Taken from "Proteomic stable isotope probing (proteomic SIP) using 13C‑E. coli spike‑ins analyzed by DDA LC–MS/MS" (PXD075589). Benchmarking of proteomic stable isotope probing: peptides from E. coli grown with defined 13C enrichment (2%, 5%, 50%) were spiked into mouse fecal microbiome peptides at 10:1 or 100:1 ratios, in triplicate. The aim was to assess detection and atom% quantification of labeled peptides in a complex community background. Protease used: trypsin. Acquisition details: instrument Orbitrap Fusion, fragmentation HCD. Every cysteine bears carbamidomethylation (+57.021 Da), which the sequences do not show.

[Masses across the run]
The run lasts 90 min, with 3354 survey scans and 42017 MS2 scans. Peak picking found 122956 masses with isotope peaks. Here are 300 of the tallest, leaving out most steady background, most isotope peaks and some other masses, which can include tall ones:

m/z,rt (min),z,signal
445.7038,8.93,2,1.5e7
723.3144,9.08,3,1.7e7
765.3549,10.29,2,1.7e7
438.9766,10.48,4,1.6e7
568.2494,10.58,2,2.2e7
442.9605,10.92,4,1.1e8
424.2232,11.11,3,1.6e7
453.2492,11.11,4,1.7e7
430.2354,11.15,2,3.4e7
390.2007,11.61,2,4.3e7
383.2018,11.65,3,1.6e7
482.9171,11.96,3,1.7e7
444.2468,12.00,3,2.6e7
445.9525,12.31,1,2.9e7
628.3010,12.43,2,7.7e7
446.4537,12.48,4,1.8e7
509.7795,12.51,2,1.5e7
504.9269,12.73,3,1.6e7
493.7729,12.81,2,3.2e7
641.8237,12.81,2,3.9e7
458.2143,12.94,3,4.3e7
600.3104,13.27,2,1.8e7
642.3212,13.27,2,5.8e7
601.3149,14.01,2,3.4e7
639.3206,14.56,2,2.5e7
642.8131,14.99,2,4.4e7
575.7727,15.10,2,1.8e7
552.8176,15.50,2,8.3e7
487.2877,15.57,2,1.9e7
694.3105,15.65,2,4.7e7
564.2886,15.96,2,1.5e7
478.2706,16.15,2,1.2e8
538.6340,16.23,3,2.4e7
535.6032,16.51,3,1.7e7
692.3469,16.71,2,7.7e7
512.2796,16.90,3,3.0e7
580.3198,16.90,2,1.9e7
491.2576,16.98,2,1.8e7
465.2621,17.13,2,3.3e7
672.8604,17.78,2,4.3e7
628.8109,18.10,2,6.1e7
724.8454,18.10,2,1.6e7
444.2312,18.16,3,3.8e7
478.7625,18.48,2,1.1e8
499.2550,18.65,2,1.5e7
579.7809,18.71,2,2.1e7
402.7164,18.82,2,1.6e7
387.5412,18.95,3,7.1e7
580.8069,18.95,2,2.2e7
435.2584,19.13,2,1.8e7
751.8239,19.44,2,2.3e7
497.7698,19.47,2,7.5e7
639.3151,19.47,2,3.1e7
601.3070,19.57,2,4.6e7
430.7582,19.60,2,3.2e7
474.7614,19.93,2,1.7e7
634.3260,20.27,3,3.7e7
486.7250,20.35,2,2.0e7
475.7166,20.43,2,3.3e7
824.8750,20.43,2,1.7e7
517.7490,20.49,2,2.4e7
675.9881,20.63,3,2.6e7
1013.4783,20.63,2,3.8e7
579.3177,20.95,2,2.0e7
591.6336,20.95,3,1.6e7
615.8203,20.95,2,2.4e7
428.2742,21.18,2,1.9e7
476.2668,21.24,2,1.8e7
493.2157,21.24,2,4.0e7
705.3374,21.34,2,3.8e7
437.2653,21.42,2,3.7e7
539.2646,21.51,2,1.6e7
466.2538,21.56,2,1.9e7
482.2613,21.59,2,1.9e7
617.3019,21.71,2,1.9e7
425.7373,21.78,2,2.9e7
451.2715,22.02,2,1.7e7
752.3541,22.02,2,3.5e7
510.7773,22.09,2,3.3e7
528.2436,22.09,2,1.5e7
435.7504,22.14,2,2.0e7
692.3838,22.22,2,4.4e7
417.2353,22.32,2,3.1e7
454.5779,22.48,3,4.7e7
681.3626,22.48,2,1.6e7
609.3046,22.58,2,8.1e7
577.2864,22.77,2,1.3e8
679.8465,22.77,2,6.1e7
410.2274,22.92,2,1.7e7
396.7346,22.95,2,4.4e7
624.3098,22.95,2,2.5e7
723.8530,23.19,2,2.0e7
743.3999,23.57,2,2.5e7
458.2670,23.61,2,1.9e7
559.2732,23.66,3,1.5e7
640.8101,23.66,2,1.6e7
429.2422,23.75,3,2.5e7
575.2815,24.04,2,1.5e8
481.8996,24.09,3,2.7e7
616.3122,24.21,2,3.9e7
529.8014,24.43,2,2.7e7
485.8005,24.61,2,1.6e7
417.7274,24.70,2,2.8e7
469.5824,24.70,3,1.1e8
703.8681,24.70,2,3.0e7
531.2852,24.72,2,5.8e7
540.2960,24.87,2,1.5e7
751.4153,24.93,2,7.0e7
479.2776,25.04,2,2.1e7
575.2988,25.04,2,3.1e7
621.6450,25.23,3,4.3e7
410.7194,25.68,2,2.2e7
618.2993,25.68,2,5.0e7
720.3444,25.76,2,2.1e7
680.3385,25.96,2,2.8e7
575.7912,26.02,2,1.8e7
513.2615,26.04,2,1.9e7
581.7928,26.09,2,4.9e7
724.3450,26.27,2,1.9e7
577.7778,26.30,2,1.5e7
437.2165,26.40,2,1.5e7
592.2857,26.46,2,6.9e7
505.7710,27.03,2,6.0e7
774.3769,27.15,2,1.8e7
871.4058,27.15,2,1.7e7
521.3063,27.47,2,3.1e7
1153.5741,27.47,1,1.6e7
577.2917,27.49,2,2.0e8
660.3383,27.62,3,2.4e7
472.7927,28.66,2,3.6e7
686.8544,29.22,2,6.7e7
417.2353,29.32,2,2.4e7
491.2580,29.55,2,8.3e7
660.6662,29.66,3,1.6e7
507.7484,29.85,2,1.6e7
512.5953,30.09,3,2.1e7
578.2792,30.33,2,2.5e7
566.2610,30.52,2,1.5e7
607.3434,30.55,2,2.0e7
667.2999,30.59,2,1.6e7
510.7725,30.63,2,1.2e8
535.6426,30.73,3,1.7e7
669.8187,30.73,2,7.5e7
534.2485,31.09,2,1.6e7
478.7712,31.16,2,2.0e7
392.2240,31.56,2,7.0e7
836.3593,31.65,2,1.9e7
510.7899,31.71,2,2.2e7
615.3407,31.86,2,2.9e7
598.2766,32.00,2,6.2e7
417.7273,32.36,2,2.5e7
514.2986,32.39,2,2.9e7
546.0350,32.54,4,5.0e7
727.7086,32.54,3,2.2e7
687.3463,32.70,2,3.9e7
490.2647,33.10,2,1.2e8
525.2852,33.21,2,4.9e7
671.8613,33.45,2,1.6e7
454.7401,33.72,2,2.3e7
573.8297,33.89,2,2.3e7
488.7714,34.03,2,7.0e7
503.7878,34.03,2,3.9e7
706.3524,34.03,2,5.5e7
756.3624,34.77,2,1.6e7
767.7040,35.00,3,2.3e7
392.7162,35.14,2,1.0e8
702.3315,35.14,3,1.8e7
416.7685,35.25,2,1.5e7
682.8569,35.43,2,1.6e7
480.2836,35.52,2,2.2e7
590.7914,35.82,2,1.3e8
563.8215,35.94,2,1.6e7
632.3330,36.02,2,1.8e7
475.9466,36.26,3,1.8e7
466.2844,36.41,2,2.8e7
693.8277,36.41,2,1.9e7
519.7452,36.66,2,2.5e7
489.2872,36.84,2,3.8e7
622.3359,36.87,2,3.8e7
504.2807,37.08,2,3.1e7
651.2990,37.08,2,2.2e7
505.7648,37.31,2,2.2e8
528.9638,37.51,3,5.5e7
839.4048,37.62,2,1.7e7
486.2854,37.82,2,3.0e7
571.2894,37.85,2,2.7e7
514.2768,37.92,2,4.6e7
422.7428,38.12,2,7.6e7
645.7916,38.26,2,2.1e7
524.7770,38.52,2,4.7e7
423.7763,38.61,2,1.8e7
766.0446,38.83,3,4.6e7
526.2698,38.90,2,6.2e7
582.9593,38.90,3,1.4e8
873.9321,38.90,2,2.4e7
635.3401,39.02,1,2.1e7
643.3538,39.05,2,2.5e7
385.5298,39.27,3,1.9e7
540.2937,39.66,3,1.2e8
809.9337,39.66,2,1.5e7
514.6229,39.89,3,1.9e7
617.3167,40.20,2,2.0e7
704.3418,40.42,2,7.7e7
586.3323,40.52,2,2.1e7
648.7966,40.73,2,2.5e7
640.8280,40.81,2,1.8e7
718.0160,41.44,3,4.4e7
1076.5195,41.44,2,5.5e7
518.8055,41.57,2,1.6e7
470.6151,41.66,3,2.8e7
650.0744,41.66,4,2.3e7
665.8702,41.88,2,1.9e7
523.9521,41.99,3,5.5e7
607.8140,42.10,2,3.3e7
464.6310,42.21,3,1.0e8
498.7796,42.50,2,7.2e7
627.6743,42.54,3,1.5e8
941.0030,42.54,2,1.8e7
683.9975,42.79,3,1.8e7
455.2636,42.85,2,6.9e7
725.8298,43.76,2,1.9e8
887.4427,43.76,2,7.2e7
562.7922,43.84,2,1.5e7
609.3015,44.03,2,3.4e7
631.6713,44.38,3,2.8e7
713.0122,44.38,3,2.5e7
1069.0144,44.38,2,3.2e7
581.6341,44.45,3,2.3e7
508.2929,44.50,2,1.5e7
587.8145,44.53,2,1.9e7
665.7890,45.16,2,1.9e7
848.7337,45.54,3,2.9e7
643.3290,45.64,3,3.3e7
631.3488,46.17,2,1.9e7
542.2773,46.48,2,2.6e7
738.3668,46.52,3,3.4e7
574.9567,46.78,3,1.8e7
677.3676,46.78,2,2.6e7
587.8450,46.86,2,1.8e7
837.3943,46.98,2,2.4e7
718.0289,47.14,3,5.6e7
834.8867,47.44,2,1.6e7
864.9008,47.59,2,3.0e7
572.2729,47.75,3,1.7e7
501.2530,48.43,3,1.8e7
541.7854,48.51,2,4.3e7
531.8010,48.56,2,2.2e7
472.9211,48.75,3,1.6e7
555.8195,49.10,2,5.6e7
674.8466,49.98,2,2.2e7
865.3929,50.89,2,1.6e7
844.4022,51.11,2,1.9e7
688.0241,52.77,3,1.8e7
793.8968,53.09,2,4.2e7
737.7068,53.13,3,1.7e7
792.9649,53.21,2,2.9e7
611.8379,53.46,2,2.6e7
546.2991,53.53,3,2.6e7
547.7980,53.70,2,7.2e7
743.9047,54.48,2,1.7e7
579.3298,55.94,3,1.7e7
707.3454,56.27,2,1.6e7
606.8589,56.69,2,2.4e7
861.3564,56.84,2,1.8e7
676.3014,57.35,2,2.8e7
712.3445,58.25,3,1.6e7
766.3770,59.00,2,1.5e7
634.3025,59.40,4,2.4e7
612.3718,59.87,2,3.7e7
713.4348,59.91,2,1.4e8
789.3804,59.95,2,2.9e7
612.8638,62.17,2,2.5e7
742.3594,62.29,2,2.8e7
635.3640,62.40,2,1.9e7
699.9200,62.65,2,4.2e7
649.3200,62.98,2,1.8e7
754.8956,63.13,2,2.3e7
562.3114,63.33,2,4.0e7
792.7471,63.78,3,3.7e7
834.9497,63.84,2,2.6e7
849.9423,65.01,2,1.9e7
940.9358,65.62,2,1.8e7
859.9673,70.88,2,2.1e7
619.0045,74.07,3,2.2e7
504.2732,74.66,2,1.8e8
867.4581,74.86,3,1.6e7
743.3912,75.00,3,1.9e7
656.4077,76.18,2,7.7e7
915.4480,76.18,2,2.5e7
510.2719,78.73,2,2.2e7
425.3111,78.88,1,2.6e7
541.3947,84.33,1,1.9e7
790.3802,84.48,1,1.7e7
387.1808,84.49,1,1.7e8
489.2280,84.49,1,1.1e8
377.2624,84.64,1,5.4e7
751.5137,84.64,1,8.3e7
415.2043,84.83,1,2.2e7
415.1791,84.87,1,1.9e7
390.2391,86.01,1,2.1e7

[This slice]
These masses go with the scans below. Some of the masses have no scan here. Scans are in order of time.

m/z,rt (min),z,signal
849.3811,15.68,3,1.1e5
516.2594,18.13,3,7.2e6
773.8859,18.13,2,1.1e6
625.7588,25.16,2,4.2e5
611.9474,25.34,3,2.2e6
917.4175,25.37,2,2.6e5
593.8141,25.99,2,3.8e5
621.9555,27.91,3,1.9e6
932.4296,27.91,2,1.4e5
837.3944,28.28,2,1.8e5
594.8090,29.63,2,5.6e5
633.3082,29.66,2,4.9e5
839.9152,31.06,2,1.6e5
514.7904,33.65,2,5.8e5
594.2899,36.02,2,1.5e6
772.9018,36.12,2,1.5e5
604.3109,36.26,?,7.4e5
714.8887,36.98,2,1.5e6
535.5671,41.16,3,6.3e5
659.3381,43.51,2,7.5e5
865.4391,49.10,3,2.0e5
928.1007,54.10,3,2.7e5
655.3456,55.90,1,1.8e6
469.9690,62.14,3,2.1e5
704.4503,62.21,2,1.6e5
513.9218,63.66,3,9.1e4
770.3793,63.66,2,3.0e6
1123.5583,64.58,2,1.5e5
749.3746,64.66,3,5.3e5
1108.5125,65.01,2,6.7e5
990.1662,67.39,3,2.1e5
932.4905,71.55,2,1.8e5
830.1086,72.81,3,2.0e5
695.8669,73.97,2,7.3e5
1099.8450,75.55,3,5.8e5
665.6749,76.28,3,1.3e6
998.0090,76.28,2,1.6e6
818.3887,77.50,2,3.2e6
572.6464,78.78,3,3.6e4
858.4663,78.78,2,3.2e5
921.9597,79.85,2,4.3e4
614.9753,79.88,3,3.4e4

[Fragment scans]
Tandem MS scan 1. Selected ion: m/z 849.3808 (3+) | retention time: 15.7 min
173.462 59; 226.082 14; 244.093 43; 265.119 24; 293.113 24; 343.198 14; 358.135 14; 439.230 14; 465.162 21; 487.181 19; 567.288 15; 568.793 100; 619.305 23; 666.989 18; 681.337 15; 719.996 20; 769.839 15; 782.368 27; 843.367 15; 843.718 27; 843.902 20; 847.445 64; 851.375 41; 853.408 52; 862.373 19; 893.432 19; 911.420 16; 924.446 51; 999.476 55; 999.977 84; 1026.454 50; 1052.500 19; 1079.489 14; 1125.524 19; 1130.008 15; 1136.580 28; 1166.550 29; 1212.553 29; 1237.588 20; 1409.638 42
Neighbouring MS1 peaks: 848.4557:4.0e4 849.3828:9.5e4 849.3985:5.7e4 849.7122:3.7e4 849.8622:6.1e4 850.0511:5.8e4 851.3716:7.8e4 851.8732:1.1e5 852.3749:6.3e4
Top hit: EASTCPDVSHNPDPCSLNPHRR
Conf.: 90%
Fragment ions:
568.793 → y9++
843.902 → y14++
893.432 → y15++
999.476 → y17++
999.977 → y17++ 13C
1079.489 → y18++
1130.008 → y19++
1136.580 → y9

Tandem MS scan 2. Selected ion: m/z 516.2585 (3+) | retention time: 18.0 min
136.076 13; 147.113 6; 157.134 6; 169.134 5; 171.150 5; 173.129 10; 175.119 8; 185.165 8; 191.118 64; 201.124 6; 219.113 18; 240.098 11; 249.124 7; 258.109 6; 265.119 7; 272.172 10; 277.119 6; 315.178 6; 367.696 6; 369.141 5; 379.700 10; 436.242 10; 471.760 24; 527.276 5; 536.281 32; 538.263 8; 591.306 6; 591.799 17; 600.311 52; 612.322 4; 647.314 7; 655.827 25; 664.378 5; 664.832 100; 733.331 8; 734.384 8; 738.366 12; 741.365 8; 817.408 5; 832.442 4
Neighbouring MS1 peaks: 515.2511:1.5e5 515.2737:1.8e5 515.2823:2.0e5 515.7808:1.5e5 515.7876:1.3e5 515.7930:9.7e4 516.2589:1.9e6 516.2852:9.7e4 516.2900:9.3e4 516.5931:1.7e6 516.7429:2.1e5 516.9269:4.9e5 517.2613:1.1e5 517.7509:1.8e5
Top hit: AFEQEAIESNRPR
Conf.: 99%
Fragment ions:
175.119 → y1
191.118 → a2
219.113 → b2
240.098 → internal EQ-H2O
249.124 → internal FE-CO
258.109 → internal EQ
272.172 → y2
277.119 → internal FE
315.178 → y5++
379.700 → y6++
436.242 → y7++
471.760 → y8++
527.276 → y9-H2O++
536.281 → y9++
591.306 → y10-H2O++
591.799 → y10-NH3++
600.311 → y10++
612.322 → y5-NH3
655.827 → y11-H2O++
664.832 → y11++
738.366 → y12++
741.365 → y6-NH3

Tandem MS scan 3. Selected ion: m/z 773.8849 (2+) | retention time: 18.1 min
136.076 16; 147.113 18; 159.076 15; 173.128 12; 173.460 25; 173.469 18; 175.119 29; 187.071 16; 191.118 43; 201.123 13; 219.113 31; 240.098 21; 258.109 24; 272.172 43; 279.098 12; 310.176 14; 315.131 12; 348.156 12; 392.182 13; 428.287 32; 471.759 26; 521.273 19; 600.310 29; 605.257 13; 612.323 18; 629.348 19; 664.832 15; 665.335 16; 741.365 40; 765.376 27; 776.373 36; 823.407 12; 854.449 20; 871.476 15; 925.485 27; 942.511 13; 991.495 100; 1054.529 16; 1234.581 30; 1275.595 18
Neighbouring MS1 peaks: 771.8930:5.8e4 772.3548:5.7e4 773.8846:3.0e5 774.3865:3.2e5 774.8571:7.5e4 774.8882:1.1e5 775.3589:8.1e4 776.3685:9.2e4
The same neutral mass as scan 2, in a different charge state and at about the same time. The peaks in common include scan 2's b2, y1, y2, y8++, y10++ and y11++.
Top hit: AFEQEAIESNRPR
Conf.: 99%
Fragment ions:
175.119 → y1
191.118 → a2
219.113 → b2
240.098 → internal EQ-H2O
258.109 → internal EQ
272.172 → y2
348.156 → b3
471.759 → y8++
600.310 → y10++
605.257 → b5
612.323 → y5-NH3
629.348 → y5
664.832 → y11++
665.335 → y11++ 13C
741.365 → y6-NH3
765.376 → precursor-NH3++
854.449 → y7-NH3
871.476 → y7
925.485 → y8-NH3
942.511 → y8
1054.529 → y9-NH3
1275.595 → b11

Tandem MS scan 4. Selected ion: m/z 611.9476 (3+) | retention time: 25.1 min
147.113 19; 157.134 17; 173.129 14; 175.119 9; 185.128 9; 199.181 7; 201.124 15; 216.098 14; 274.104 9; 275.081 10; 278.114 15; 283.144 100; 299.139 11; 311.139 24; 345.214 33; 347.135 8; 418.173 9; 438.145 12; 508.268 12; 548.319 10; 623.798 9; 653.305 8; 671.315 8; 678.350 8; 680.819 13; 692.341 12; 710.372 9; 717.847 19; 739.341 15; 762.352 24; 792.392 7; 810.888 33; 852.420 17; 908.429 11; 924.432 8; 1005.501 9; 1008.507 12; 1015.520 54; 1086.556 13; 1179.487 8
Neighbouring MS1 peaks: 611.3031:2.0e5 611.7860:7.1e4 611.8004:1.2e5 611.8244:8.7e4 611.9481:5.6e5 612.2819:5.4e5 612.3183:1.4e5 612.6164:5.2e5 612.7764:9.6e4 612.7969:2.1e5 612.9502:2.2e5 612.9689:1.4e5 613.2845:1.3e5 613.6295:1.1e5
Top hit: FYYNCAPAHTTYPTK
Conf.: 99%
Fragment ions:
147.113 → y1
275.081 → internal NC
278.114 → internal YN
283.144 → a2
311.139 → b2
345.214 → y3
438.145 → internal YNC
623.798 → y11++
671.315 → internal PAHTTY
680.819 → y12++
710.372 → y6
762.352 → y13++
1015.520 → y9
1086.556 → y10

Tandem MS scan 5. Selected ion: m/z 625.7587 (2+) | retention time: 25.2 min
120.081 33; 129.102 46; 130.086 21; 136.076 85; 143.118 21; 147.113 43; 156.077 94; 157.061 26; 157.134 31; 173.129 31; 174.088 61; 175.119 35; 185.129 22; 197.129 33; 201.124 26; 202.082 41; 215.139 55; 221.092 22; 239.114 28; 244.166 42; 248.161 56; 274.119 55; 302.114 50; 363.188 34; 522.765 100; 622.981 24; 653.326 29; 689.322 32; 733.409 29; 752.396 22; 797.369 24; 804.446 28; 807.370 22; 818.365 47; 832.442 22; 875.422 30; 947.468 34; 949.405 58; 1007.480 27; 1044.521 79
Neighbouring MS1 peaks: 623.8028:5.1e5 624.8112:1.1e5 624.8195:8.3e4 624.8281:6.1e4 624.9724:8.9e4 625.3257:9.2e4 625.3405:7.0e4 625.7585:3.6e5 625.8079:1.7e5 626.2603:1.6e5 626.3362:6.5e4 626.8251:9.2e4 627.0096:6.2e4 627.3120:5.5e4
Top hit: DWMEQEQER
Conf.: 99%
Fragment ions:
175.119 → y1
274.119 → a2
302.114 → b2
689.322 → y5
818.365 → y6
949.405 → y7

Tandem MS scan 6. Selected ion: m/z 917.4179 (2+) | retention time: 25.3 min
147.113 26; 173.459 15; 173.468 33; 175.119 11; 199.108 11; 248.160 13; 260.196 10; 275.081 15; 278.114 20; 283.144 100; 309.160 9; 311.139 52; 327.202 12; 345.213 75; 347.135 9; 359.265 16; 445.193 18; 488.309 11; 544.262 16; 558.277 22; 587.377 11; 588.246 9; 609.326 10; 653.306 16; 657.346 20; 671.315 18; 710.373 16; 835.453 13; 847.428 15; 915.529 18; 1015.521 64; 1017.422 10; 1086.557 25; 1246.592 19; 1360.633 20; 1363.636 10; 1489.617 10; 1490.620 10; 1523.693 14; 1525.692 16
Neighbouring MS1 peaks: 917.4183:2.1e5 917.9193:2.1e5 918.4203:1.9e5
Same neutral mass as scan 4, in a different charge state and at about the same time. Recurring here: that scan's b2, y1, y3, y6, y9 and y10.
Top hit: FYYNCAPAHTTYPTK
Conf.: 99%
Fragment ions:
147.113 → y1
199.108 → internal PT
248.160 → y2
275.081 → internal NC
278.114 → internal YN
283.144 → a2
311.139 → b2
327.202 → y3-H2O
345.213 → y3
588.246 → b4
609.326 → y5
671.315 → internal PAHTTY
710.373 → y6
847.428 → y7
1015.521 → y9
1086.557 → y10
1246.592 → y11
1360.633 → y12
1489.617 → b12
1490.620 → b12 13C
1523.693 → y13

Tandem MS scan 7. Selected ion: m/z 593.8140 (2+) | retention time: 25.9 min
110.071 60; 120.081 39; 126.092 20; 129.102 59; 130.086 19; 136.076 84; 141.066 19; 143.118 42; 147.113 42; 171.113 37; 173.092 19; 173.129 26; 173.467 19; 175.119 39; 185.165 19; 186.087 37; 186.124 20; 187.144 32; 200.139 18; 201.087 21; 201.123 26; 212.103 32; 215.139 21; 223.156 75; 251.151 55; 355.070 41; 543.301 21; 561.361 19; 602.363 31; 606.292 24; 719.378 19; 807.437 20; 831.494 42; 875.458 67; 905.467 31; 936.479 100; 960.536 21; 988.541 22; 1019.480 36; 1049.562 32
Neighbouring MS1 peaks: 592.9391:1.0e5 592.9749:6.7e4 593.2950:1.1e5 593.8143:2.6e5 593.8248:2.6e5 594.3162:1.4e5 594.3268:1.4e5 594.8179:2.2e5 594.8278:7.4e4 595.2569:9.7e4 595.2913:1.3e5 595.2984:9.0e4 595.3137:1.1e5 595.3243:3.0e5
Top hit: HIEAVYDIAR
Conf.: 90%
Fragment ions:
110.071 → Imm-H
136.076 → Imm-Y
175.119 → y1
223.156 → a2
251.151 → b2
719.378 → y6-NH3
807.437 → y7
936.479 → y8
1049.562 → y9

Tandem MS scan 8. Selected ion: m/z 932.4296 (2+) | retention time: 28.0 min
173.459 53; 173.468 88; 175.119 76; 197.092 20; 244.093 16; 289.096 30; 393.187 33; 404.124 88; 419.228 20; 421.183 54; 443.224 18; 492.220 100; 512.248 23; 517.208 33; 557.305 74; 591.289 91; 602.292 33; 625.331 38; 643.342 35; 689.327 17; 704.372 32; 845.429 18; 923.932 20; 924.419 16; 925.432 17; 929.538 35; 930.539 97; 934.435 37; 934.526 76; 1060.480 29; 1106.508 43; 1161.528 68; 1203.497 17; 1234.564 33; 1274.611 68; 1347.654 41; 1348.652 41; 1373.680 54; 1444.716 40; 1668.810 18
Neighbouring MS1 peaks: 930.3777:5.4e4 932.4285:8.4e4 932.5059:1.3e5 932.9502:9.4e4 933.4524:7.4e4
Top hit: CQDILQCTCKPGLDR
Conf.: 99%
Fragment ions:
175.119 → y1
289.096 → b2
404.124 → b3
443.224 → y4-NH3
517.208 → b4
557.305 → y5
845.429 → y7
1106.508 → y9
1234.564 → y10
1347.654 → y11
1348.652 → y11 13C

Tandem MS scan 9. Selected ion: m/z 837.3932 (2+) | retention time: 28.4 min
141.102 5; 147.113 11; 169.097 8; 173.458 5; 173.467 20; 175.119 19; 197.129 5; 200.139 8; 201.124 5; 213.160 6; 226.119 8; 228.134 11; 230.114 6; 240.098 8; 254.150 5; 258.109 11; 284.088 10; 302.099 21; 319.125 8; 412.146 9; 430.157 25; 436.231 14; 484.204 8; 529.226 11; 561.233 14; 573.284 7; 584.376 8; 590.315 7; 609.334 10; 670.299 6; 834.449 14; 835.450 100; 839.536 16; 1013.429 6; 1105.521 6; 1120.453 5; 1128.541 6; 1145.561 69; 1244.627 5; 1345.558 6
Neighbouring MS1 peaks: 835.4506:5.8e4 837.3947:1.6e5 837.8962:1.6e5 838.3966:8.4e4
Top hit: DGEQVPGCQLNTVEK
Conf.: 90%
Fragment ions:
147.113 → y1
254.150 → internal VPG
284.088 → b3-H2O
302.099 → b3
412.146 → b4-H2O
430.157 → b4
529.226 → b5
573.284 → y10++
590.315 → y5
670.299 → internal PGCQLN
1128.541 → y10-NH3
1145.561 → y10
1244.627 → y11

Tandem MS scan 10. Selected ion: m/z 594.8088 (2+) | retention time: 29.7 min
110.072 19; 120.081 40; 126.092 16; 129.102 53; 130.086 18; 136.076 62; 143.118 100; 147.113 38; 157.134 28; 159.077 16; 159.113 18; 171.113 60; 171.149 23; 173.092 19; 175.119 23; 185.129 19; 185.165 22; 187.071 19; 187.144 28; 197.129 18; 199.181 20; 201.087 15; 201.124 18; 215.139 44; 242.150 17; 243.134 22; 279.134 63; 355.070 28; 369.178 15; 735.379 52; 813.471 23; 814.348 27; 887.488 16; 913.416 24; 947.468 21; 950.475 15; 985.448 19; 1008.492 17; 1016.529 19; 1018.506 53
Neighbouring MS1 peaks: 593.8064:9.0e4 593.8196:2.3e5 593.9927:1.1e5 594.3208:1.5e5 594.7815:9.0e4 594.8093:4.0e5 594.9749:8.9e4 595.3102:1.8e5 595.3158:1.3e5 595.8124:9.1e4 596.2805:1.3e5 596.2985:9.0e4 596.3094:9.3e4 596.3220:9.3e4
Top hit: AVADTVEDLGAK
Conf.: 60%
Fragment ions:
129.102 → y1-H2O
130.086 → y1-NH3
143.118 → a2
147.113 → y1
171.113 → b2
201.124 → y2-NH3
242.150 → b3
947.468 → y9
1018.506 → y10

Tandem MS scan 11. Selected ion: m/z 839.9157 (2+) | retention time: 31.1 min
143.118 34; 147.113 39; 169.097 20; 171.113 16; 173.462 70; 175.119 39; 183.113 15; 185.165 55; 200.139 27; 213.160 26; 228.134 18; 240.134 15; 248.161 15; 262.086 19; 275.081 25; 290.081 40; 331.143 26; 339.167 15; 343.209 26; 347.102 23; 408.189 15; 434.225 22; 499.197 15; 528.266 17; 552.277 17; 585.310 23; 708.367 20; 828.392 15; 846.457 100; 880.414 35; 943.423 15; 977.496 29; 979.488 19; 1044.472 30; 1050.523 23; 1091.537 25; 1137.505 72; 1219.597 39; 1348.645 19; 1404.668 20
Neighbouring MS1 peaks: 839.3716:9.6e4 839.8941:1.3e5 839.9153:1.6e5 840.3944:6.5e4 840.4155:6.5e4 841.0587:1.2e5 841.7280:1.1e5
Top hit: QVQCLAVGDGVNYQK
Conf.: 99%
Fragment ions:
147.113 → y1
200.139 → a2
228.134 → b2
339.167 → b3-NH3
499.197 → b4-NH3
552.277 → y4
708.367 → y6
880.414 → y8
979.488 → y9
1050.523 → y10
1404.668 → b13

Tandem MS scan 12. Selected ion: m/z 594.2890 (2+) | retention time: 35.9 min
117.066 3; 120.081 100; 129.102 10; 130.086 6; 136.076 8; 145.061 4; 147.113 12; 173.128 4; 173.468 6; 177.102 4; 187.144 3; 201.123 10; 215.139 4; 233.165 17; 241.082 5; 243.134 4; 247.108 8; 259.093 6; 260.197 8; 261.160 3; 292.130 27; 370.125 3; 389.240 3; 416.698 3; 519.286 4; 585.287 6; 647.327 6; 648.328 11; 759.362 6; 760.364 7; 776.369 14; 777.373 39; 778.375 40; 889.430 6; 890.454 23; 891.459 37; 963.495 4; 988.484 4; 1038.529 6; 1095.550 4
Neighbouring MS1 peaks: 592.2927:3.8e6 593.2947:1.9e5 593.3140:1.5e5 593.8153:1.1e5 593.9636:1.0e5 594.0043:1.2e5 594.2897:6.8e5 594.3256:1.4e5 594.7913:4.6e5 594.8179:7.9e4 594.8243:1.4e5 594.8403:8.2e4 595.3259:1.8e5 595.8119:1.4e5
Top hit: QAVGPDYFYK
Conf.: 90%
Fragment ions:
120.081 → Imm-F
129.102 → y1-H2O
130.086 → y1-NH3
136.076 → Imm-Y
147.113 → y1
416.698 → y6++
585.287 → precursor-H2O++
988.484 → y8

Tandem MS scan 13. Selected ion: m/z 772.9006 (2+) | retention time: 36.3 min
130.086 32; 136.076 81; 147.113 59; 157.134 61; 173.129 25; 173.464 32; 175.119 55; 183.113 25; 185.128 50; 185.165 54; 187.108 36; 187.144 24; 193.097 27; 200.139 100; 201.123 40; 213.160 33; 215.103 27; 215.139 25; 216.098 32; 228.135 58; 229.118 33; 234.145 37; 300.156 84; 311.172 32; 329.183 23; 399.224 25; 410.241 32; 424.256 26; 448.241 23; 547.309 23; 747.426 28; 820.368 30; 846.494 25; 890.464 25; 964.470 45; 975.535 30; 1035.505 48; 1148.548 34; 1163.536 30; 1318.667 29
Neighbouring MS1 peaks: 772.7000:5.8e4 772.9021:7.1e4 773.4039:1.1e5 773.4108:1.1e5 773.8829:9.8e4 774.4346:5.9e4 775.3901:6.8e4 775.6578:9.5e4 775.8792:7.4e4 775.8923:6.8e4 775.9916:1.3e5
Top hit: none found

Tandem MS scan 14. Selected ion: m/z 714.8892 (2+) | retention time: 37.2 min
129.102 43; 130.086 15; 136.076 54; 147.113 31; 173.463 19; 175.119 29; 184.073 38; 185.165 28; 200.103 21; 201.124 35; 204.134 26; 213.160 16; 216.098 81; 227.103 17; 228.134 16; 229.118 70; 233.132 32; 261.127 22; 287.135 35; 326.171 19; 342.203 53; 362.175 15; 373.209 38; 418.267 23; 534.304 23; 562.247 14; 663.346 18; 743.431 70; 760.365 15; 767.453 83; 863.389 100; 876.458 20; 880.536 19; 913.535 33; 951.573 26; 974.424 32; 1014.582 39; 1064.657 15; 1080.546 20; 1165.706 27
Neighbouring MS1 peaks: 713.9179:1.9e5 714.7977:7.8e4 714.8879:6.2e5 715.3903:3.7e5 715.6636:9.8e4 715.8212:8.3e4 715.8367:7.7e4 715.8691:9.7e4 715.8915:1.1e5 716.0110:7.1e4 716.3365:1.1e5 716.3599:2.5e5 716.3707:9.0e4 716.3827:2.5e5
Top hit: TNAQTGLPEVTIGK
Conf.: 99%
Fragment ions:
129.102 → y1-H2O
130.086 → y1-NH3
147.113 → y1
204.134 → y2
216.098 → b2
287.135 → b3
326.171 → internal PEV
418.267 → y4
743.431 → y7
913.535 → y9
1014.582 → y10
Probably mixed in: M(ox)ITLAIPVNKPGR (2+, m/z 713.42): y1 175.119, b2 261.127, b3 362.175, y7 767.453, y8 880.536, y9 951.573, y10 1064.657, y11 1165.706

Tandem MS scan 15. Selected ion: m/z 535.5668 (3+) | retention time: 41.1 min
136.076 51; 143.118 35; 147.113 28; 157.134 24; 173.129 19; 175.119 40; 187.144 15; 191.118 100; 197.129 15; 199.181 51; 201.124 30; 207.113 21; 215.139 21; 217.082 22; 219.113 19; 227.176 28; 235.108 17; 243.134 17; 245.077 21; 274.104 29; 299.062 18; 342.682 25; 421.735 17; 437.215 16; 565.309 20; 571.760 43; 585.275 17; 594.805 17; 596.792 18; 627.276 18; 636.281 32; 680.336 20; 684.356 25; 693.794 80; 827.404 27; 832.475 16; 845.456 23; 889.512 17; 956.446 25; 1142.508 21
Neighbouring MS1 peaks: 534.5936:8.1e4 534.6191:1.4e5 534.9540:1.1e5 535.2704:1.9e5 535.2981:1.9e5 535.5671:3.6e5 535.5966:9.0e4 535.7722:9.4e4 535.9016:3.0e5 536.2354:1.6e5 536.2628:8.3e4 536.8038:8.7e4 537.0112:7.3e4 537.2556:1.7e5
Top hit: AFDEGEEFDKFDR
Conf.: 99%
Fragment ions:
175.119 → y1
191.118 → a2
217.082 → internal DE-CO
219.113 → b2
245.077 → internal DE
437.215 → y3
565.309 → y4
571.760 → y9++
627.276 → y10-H2O++
636.281 → y10++
680.336 → y5
693.794 → y11++
827.404 → y6
956.446 → y7
1142.508 → y9

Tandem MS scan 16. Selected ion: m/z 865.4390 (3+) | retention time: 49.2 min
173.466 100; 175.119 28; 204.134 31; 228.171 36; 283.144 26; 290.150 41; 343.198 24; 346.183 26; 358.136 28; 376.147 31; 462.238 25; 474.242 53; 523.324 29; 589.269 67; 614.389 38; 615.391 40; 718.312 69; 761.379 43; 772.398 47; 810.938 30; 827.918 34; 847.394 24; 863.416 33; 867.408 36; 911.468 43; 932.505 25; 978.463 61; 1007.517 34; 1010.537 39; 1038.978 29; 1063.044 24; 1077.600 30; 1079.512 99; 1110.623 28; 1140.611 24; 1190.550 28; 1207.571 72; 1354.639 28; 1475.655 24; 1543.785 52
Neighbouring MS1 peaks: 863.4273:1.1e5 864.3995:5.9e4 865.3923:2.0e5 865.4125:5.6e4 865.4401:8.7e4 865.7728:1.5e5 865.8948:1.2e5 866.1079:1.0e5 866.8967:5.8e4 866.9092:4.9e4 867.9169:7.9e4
Top hit: AAFYQTLQQPSYSVVNSQQLHGK
Conf.: 90%
Fragment ions:
204.134 → y2
290.150 → b3
343.198 → internal QTL
772.398 → y14++
827.918 → y15-NH3++
911.468 → y8
1007.517 → y18++
1010.537 → y9
1063.044 → y19-NH3++
1543.785 → y14

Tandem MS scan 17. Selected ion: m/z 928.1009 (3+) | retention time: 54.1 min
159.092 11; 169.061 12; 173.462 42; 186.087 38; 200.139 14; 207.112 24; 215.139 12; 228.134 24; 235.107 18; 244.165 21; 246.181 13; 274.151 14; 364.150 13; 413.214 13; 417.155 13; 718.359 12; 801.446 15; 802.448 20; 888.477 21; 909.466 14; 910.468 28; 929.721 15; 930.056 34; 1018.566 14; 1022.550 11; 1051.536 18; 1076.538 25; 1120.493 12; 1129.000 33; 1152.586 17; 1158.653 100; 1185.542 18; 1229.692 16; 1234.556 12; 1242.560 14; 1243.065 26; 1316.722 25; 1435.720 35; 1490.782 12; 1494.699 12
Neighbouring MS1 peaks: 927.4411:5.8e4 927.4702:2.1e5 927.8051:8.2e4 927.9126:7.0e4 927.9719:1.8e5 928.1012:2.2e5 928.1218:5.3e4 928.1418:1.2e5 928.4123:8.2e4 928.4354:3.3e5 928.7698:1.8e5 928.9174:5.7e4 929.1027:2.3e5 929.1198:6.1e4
Top hit: ANLNLGYDYQHGENYNNPFVNTPK
Conf.: 90%
Fragment ions:
169.061 → b2-NH3
186.087 → b2
244.165 → y2
413.214 → b4
802.448 → y7
1120.493 → y19-NH3++
1129.000 → y19++
1185.542 → y20++
1242.560 → y21++
1243.065 → y21++ 13C

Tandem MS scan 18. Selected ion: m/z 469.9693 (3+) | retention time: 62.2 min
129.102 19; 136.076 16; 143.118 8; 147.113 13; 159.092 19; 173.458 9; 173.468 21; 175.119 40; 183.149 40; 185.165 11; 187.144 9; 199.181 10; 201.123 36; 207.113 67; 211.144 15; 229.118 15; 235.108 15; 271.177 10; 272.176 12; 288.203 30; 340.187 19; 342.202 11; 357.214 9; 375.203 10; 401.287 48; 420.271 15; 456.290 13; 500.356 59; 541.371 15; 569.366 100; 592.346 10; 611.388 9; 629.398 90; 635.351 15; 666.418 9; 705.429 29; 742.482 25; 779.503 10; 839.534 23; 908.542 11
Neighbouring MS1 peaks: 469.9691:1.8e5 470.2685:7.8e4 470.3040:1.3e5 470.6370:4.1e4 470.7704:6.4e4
Top hit: KVDIIPLEVIIR
Conf.: 99%
Fragment ions:
175.119 → y1
201.123 → internal DI-CO
211.144 → b2-NH3
229.118 → internal DI
271.177 → y2-NH3
288.203 → y2
340.187 → internal PLE
342.202 → internal DII
401.287 → y3
420.271 → y7++
500.356 → y4
541.371 → a5
569.366 → b5
611.388 → y5-H2O
629.398 → y5
666.418 → b6
742.482 → y6
779.503 → b7
839.534 → y7
908.542 → b8

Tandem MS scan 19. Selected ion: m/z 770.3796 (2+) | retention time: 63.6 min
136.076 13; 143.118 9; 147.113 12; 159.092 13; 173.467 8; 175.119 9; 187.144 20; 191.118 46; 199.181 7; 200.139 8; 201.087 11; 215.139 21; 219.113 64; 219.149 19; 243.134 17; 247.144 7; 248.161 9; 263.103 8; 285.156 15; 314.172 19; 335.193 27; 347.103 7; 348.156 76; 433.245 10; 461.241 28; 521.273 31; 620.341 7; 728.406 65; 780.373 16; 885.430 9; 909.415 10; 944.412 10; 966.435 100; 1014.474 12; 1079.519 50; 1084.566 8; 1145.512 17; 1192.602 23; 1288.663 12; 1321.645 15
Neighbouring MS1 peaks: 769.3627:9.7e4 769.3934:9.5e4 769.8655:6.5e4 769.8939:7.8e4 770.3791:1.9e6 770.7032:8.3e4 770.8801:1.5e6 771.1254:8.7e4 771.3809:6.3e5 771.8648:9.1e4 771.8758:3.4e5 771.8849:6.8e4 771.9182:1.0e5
Top hit: FAELLGECVWSTK
Conf.: 99%
Fragment ions:
147.113 → y1
159.092 → Imm-W
191.118 → a2
201.087 → internal AE
215.139 → internal EL-CO
219.113 → b2
243.134 → internal EL
248.161 → y2
314.172 → internal AEL
335.193 → y3
347.103 → internal GEC
348.156 → b3
433.245 → a4
461.241 → b4
521.273 → y4
620.341 → y5
780.373 → y6
909.415 → y7
966.435 → y8
1079.519 → y9
1192.602 → y10
1321.645 → y11

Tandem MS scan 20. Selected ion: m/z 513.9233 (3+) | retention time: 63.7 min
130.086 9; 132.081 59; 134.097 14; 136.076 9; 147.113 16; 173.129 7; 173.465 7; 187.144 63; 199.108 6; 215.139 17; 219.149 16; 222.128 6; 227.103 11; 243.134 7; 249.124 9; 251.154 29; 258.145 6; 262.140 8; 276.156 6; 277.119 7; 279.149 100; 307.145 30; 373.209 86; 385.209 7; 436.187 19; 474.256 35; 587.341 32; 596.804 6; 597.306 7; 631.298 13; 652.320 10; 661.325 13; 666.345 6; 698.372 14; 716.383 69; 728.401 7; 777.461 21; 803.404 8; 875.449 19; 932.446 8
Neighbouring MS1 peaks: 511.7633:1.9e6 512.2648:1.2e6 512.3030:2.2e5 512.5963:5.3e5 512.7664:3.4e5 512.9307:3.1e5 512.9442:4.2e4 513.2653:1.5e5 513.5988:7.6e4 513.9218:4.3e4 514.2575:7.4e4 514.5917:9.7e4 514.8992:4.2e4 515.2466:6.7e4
Top hit: FAELLGECVWSTK
Conf.: 90%
Fragment ions:
130.086 → y1-NH3
147.113 → y1
596.804 → y10++
597.306 → y10++ 13C
652.320 → y11-H2O++
661.325 → y11++

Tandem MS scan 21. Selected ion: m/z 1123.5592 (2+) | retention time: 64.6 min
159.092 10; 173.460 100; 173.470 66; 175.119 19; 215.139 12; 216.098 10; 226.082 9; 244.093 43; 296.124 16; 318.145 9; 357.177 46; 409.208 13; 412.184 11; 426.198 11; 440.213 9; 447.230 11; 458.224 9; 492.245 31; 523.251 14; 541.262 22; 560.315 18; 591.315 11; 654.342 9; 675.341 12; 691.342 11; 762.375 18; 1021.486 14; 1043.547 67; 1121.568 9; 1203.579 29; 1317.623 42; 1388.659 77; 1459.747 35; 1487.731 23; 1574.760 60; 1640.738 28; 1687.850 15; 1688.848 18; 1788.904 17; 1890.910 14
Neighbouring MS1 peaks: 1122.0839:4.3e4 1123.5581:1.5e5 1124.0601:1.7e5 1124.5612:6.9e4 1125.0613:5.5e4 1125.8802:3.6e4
Top hit: NELTTLSVANCPALSDLNASR
Conf.: 99%
Fragment ions:
175.119 → y1
215.139 → internal LT
216.098 → a2
226.082 → b2-H2O
244.093 → b2
357.177 → b3
440.213 → b4-H2O
447.230 → y4
458.224 → b4
541.262 → b5-H2O
560.315 → y5
654.342 → b6-H2O
675.341 → y6
762.375 → y7
1043.547 → b10
1203.579 → b11
1317.623 → y12
1388.659 → y13
1487.731 → y14
1574.760 → y15
1687.850 → y16
1688.848 → y16 13C
1788.904 → y17

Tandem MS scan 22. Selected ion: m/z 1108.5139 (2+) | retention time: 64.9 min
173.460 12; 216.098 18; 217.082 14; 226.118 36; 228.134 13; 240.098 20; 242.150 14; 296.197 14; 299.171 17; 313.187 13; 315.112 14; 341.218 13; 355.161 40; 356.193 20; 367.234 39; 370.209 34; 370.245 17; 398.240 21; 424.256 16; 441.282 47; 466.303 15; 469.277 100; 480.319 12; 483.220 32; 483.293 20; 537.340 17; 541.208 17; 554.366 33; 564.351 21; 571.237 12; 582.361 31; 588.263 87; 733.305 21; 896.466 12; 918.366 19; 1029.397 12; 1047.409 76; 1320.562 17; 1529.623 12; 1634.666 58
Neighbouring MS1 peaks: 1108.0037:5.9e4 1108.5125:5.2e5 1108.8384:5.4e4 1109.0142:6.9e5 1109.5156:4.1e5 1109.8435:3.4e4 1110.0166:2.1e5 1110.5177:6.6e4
Top hit: GALGVAIPGCPETFEEPQEQS
Conf.: 90%
Fragment ions:
216.098 → y2-H2O
217.082 → y2-NH3
226.118 → internal PQ
228.134 → internal GVA
242.150 → b3
299.171 → b4
315.112 → internal PGC
341.218 → internal ALGV
355.161 → internal EPQ
370.245 → a5
398.240 → b5
441.282 → a6
469.277 → b6
483.220 → internal PQEQ
541.208 → internal PGCPE
554.366 → a7
564.351 → b7-H2O
571.237 → y5-NH3
582.361 → b7
588.263 → y5
733.305 → internal PETFEE
896.466 → b10
1320.562 → y11
1634.666 → y14

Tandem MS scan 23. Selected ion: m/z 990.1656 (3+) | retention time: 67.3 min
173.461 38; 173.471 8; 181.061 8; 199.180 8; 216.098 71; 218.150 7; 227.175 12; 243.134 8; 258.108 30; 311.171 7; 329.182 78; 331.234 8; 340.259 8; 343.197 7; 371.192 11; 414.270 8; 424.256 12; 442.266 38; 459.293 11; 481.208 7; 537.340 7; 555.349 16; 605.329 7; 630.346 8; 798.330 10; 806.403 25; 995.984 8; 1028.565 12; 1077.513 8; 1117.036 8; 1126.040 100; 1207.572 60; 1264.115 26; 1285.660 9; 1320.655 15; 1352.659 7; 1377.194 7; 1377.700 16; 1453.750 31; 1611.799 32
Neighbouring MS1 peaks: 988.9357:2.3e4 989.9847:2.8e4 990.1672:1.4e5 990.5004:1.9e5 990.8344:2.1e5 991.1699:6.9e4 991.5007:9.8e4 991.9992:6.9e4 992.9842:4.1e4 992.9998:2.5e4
Top hit: SQLLLYPYGYTSEPAPDKEELDQLAK
Conf.: 90%
Fragment ions:
199.180 → internal LL-CO
216.098 → b2
218.150 → y2
227.175 → internal LL
243.134 → internal EL
311.171 → b3-H2O
329.182 → b3
331.234 → y3
340.259 → internal LLL
414.270 → a4
424.256 → b4-H2O
442.266 → b4
459.293 → y4
481.208 → internal YPYG
537.340 → b5-H2O
555.349 → b5
995.984 → y18++
1077.513 → y19++
1117.036 → y20-H2O++
1126.040 → y20++
1207.572 → y21++
1264.115 → y22++
1285.660 → y11
1320.655 → y23++
1377.194 → y24++
1377.700 → y24++ 13C
1453.750 → y13

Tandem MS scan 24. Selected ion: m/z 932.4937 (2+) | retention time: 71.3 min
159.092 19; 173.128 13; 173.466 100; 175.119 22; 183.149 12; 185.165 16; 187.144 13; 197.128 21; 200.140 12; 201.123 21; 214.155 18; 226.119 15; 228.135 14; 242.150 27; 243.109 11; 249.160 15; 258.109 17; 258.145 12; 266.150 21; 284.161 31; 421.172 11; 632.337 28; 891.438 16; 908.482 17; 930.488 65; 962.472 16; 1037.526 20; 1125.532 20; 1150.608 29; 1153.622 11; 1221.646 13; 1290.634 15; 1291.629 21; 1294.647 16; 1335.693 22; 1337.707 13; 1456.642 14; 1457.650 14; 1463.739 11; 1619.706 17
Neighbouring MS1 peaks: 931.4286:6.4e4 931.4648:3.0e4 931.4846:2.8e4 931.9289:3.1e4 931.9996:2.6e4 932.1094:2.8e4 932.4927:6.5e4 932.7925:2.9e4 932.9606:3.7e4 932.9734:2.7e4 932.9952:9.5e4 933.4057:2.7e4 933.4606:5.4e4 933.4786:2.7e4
Top hit: ISTVQNAIEYIAANTQK
Conf.: 99%
Fragment ions:
173.128 → a2
201.123 → b2
258.145 → y2-NH3
284.161 → b3-H2O
632.337 → y6
908.482 → y8
1037.526 → y9
1150.608 → y10
1221.646 → y11
1335.693 → y12
1463.739 → y13

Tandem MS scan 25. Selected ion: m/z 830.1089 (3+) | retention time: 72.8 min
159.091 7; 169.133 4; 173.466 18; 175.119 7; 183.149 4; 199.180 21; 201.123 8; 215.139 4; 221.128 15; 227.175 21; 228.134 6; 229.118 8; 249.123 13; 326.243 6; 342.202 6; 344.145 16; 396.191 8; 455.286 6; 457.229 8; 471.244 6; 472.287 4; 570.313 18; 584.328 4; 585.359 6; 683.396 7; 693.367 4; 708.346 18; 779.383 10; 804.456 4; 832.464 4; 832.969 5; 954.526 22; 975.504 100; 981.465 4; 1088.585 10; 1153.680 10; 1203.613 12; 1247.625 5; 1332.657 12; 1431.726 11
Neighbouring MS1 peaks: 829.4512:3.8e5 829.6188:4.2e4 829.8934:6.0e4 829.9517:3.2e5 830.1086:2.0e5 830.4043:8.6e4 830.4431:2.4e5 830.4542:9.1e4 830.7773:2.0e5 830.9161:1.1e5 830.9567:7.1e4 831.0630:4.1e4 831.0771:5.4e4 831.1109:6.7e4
Top hit: TFFANPFGPVQEPELTKPIIDK
Conf.: 90%
Fragment ions:
221.128 → a2
249.123 → b2
396.191 → b3
455.286 → y8-H2O++
585.359 → y5
832.464 → y15++
832.969 → y15++ 13C
954.526 → y17++
1153.680 → y10

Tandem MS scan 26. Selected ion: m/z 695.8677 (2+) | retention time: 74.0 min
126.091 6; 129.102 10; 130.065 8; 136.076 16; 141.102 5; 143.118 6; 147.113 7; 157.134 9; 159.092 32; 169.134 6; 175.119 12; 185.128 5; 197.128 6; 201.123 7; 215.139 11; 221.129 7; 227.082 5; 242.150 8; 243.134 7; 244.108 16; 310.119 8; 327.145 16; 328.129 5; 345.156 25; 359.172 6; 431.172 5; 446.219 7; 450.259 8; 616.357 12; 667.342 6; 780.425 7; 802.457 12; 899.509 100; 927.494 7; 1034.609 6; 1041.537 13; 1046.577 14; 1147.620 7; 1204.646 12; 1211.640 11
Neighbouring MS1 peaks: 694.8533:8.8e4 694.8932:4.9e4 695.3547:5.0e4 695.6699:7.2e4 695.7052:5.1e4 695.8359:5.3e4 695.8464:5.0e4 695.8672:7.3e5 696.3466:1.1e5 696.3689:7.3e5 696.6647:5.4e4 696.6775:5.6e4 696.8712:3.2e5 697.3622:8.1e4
Top hit: WGTFPSVALAWR
Conf.: 99%
Fragment ions:
157.134 → internal AL-CO
159.092 → Imm-W
175.119 → y1
185.128 → internal AL
244.108 → b2
327.145 → b3-H2O
345.156 → b3
450.259 → y8++
616.357 → y5
802.457 → y7
899.509 → y8
1046.577 → y9
1147.620 → y10
1204.646 → y11

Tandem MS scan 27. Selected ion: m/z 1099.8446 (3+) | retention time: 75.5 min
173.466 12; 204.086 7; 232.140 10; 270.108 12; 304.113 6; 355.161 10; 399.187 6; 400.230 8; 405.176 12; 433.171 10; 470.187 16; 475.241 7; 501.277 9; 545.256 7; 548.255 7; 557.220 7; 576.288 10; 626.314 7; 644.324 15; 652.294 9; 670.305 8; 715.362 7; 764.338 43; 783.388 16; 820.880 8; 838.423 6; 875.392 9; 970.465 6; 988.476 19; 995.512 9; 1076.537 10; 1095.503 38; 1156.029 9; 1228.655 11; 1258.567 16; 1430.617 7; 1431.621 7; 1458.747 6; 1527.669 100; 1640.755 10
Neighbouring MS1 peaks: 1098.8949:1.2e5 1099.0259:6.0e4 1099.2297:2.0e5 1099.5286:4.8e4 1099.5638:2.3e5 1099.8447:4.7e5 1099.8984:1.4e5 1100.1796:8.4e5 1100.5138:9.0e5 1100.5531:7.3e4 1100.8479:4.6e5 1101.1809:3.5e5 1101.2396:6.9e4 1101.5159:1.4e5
Top hit: SDTIQVACIPEQDSLLPGDYPCYVTGWGR
Conf.: 99%
Fragment ions:
232.140 → y2
270.108 → internal PGD
304.113 → b3
355.161 → internal PEQ
399.187 → b4-H2O
433.171 → internal PGDY
470.187 → internal PEQD
475.241 → y4
545.256 → b5
548.255 → y9++
557.220 → internal PEQDS
576.288 → y5
626.314 → b6-H2O
644.324 → b6
670.305 → internal PEQDSL
715.362 → b7
764.338 → y13++
820.880 → y14++
838.423 → y7
875.392 → b8
970.465 → b9-H2O
988.476 → b9
1095.503 → y9
1258.567 → y10
1430.617 → y12
1431.621 → y12 13C
1527.669 → y13
1640.755 → y14

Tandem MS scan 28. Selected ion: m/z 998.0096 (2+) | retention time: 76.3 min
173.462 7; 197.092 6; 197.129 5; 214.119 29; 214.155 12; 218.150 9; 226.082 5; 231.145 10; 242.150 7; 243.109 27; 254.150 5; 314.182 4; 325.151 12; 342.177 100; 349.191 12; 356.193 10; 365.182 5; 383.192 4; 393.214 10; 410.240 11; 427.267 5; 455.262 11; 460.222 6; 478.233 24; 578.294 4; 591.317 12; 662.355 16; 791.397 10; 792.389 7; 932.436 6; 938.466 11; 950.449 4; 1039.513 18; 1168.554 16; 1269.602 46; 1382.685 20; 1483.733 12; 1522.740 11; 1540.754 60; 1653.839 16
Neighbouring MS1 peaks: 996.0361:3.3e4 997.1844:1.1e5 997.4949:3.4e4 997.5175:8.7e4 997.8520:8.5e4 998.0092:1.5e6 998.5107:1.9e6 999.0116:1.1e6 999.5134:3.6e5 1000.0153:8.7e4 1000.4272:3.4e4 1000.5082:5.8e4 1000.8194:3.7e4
Top hit: VNQIGTLTETFEAIEMAK
Conf.: 99%
Fragment ions:
197.092 → b2-NH3
214.119 → b2
214.155 → internal QI-CO
218.150 → y2
242.150 → internal QI
243.109 → internal NQ
314.182 → a3
325.151 → b3-NH3
342.177 → b3
349.191 → y3
356.193 → internal NQI
427.267 → a4
455.262 → b4
460.222 → y4-H2O
478.233 → y4
591.317 → y5
662.355 → y6
791.397 → y7
938.466 → y8
1039.513 → y9
1168.554 → y10
1269.602 → y11
1382.685 → y12
1483.733 → y13
1522.740 → y14-H2O
1540.754 → y14
1653.839 → y15

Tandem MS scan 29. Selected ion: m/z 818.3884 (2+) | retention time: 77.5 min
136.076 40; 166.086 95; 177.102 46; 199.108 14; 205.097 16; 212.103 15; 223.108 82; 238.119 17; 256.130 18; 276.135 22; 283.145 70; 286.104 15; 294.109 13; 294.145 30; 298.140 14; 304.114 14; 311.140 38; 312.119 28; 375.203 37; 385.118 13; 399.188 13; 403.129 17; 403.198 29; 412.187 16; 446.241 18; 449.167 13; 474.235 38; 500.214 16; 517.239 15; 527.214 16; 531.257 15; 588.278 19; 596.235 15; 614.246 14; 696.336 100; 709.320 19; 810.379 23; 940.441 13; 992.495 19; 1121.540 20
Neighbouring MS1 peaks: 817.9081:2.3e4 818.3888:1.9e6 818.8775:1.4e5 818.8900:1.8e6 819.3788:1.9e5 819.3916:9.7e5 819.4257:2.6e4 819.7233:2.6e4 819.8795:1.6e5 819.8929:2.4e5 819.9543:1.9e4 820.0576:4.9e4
Top hit: FYTDSIVNPTGFAGF
Conf.: 99%
Fragment ions:
136.076 → Imm-Y
166.086 → y1
199.108 → internal PT
205.097 → y2-H2O
212.103 → internal NP
223.108 → y2
238.119 → internal PTG-H2O
256.130 → internal PTG
276.135 → y3-H2O
283.145 → a2
286.104 → internal TDS-H2O
294.145 → y3
304.114 → internal TDS
311.140 → b2
403.198 → internal PTGF
412.187 → b3
474.235 → internal PTGFA
527.214 → b4
531.257 → internal PTGFAG
596.235 → b5-H2O
614.246 → b5
696.336 → y7
709.320 → b6-H2O
810.379 → y8
940.441 → b8

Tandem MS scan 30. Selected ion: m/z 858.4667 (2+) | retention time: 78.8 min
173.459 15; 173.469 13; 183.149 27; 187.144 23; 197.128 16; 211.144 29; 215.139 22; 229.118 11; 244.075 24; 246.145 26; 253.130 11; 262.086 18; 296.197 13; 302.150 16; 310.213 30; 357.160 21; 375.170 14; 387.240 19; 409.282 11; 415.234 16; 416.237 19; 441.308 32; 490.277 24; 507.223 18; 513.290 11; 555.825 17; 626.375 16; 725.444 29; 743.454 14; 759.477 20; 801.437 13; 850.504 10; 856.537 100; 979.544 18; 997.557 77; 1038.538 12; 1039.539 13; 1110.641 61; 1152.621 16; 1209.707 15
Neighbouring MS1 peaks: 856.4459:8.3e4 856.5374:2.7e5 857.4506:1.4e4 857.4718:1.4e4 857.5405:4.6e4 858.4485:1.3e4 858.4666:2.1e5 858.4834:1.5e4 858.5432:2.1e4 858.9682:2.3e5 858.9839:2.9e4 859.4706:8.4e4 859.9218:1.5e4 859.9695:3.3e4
Top hit: VPVITGSLTELVCTLN
Conf.: 90%
Fragment ions:
197.128 → b2
229.118 → y2-NH3
246.145 → y2
296.197 → b3
310.213 → internal PVI
357.160 → internal CTL-H2O
375.170 → internal CTL
409.282 → b4
507.223 → y4
850.504 → b9-H2O
979.544 → b10-H2O
997.557 → b10
1110.641 → b11
1209.707 → b12

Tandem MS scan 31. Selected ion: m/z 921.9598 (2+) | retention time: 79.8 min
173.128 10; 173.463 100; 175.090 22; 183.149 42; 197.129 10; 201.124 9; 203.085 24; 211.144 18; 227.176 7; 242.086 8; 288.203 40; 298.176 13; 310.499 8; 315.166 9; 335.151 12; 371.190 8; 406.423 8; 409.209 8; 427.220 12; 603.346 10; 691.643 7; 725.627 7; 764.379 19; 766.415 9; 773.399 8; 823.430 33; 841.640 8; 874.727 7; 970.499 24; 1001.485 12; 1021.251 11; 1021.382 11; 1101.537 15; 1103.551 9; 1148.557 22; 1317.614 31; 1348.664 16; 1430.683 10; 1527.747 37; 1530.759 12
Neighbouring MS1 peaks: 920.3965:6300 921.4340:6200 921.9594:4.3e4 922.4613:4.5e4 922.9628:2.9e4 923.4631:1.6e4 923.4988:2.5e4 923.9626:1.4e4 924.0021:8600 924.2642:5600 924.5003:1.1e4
Top hit: AMIPLSEMFGYVTDLR
Conf.: 99%
Fragment ions:
175.090 → a2
203.085 → b2
288.203 → y2
298.176 → internal PLS
427.220 → internal PLSE
603.346 → y5
764.379 → y13++
766.415 → y6
823.430 → y7
970.499 → y8
1101.537 → y9
1317.614 → y11
1527.747 → y13

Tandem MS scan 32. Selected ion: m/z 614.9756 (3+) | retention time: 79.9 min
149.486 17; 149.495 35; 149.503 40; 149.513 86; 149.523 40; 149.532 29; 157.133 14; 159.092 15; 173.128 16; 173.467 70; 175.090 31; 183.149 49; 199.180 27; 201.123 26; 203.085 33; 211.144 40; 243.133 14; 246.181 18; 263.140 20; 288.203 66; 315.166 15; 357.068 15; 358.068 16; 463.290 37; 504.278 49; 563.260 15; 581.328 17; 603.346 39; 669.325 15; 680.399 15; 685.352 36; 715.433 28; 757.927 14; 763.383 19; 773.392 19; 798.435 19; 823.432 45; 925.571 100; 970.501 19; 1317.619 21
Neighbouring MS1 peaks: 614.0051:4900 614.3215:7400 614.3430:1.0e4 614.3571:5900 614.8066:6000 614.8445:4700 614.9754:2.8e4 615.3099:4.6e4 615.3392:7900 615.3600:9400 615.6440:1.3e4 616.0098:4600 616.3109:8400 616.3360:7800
The same neutral mass as scan 31, in a different charge state and at about the same time. Shared peaks include scan 31's b2, y2, y5, y7, y8 and y11.
Top hit: AMIPLSEMFGYVTDLR
Conf.: 90%
Fragment ions:
175.090 → a2
203.085 → b2
288.203 → y2
504.278 → y4
603.346 → y5
823.432 → y7
970.501 → y8
1317.619 → y11

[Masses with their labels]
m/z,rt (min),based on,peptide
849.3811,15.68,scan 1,EASTCPDVSHNPDPCSLNPHRR
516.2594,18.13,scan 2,AFEQEAIESNRPR
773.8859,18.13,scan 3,AFEQEAIESNRPR
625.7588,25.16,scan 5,DWMEQEQER
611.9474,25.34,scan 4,FYYNCAPAHTTYPTK
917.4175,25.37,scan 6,FYYNCAPAHTTYPTK
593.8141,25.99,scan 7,HIEAVYDIAR
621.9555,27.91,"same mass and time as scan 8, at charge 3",CQDILQCTCKPGLDR
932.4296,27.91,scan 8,CQDILQCTCKPGLDR
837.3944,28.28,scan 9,DGEQVPGCQLNTVEK
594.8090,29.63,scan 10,AVADTVEDLGAK (uncertain)
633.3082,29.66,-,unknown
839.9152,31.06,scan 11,QVQCLAVGDGVNYQK
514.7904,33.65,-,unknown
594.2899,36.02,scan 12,QAVGPDYFYK
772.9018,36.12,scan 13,unknown
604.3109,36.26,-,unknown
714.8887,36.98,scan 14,TNAQTGLPEVTIGK
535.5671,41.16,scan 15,AFDEGEEFDKFDR
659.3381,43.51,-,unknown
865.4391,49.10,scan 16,AAFYQTLQQPSYSVVNSQQLHGK
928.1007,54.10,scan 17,ANLNLGYDYQHGENYNNPFVNTPK
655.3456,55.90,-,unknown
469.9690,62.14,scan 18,KVDIIPLEVIIR
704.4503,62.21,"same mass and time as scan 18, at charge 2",KVDIIPLEVIIR
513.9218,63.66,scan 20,FAELLGECVWSTK
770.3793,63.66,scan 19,FAELLGECVWSTK
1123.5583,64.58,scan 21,NELTTLSVANCPALSDLNASR
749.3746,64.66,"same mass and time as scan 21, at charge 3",NELTTLSVANCPALSDLNASR
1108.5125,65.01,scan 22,GALGVAIPGCPETFEEPQEQS
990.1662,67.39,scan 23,SQLLLYPYGYTSEPAPDKEELDQLAK
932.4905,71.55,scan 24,ISTVQNAIEYIAANTQK
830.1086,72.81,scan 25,TFFANPFGPVQEPELTKPIIDK
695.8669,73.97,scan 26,WGTFPSVALAWR
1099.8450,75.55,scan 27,SDTIQVACIPEQDSLLPGDYPCYVTGWGR
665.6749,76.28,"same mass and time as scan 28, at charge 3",VNQIGTLTETFEAIEMAK
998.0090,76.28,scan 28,VNQIGTLTETFEAIEMAK
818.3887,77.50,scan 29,FYTDSIVNPTGFAGF
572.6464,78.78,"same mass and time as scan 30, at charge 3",VPVITGSLTELVCTLN
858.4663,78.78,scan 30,VPVITGSLTELVCTLN
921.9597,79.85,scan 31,AMIPLSEMFGYVTDLR
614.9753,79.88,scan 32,AMIPLSEMFGYVTDLR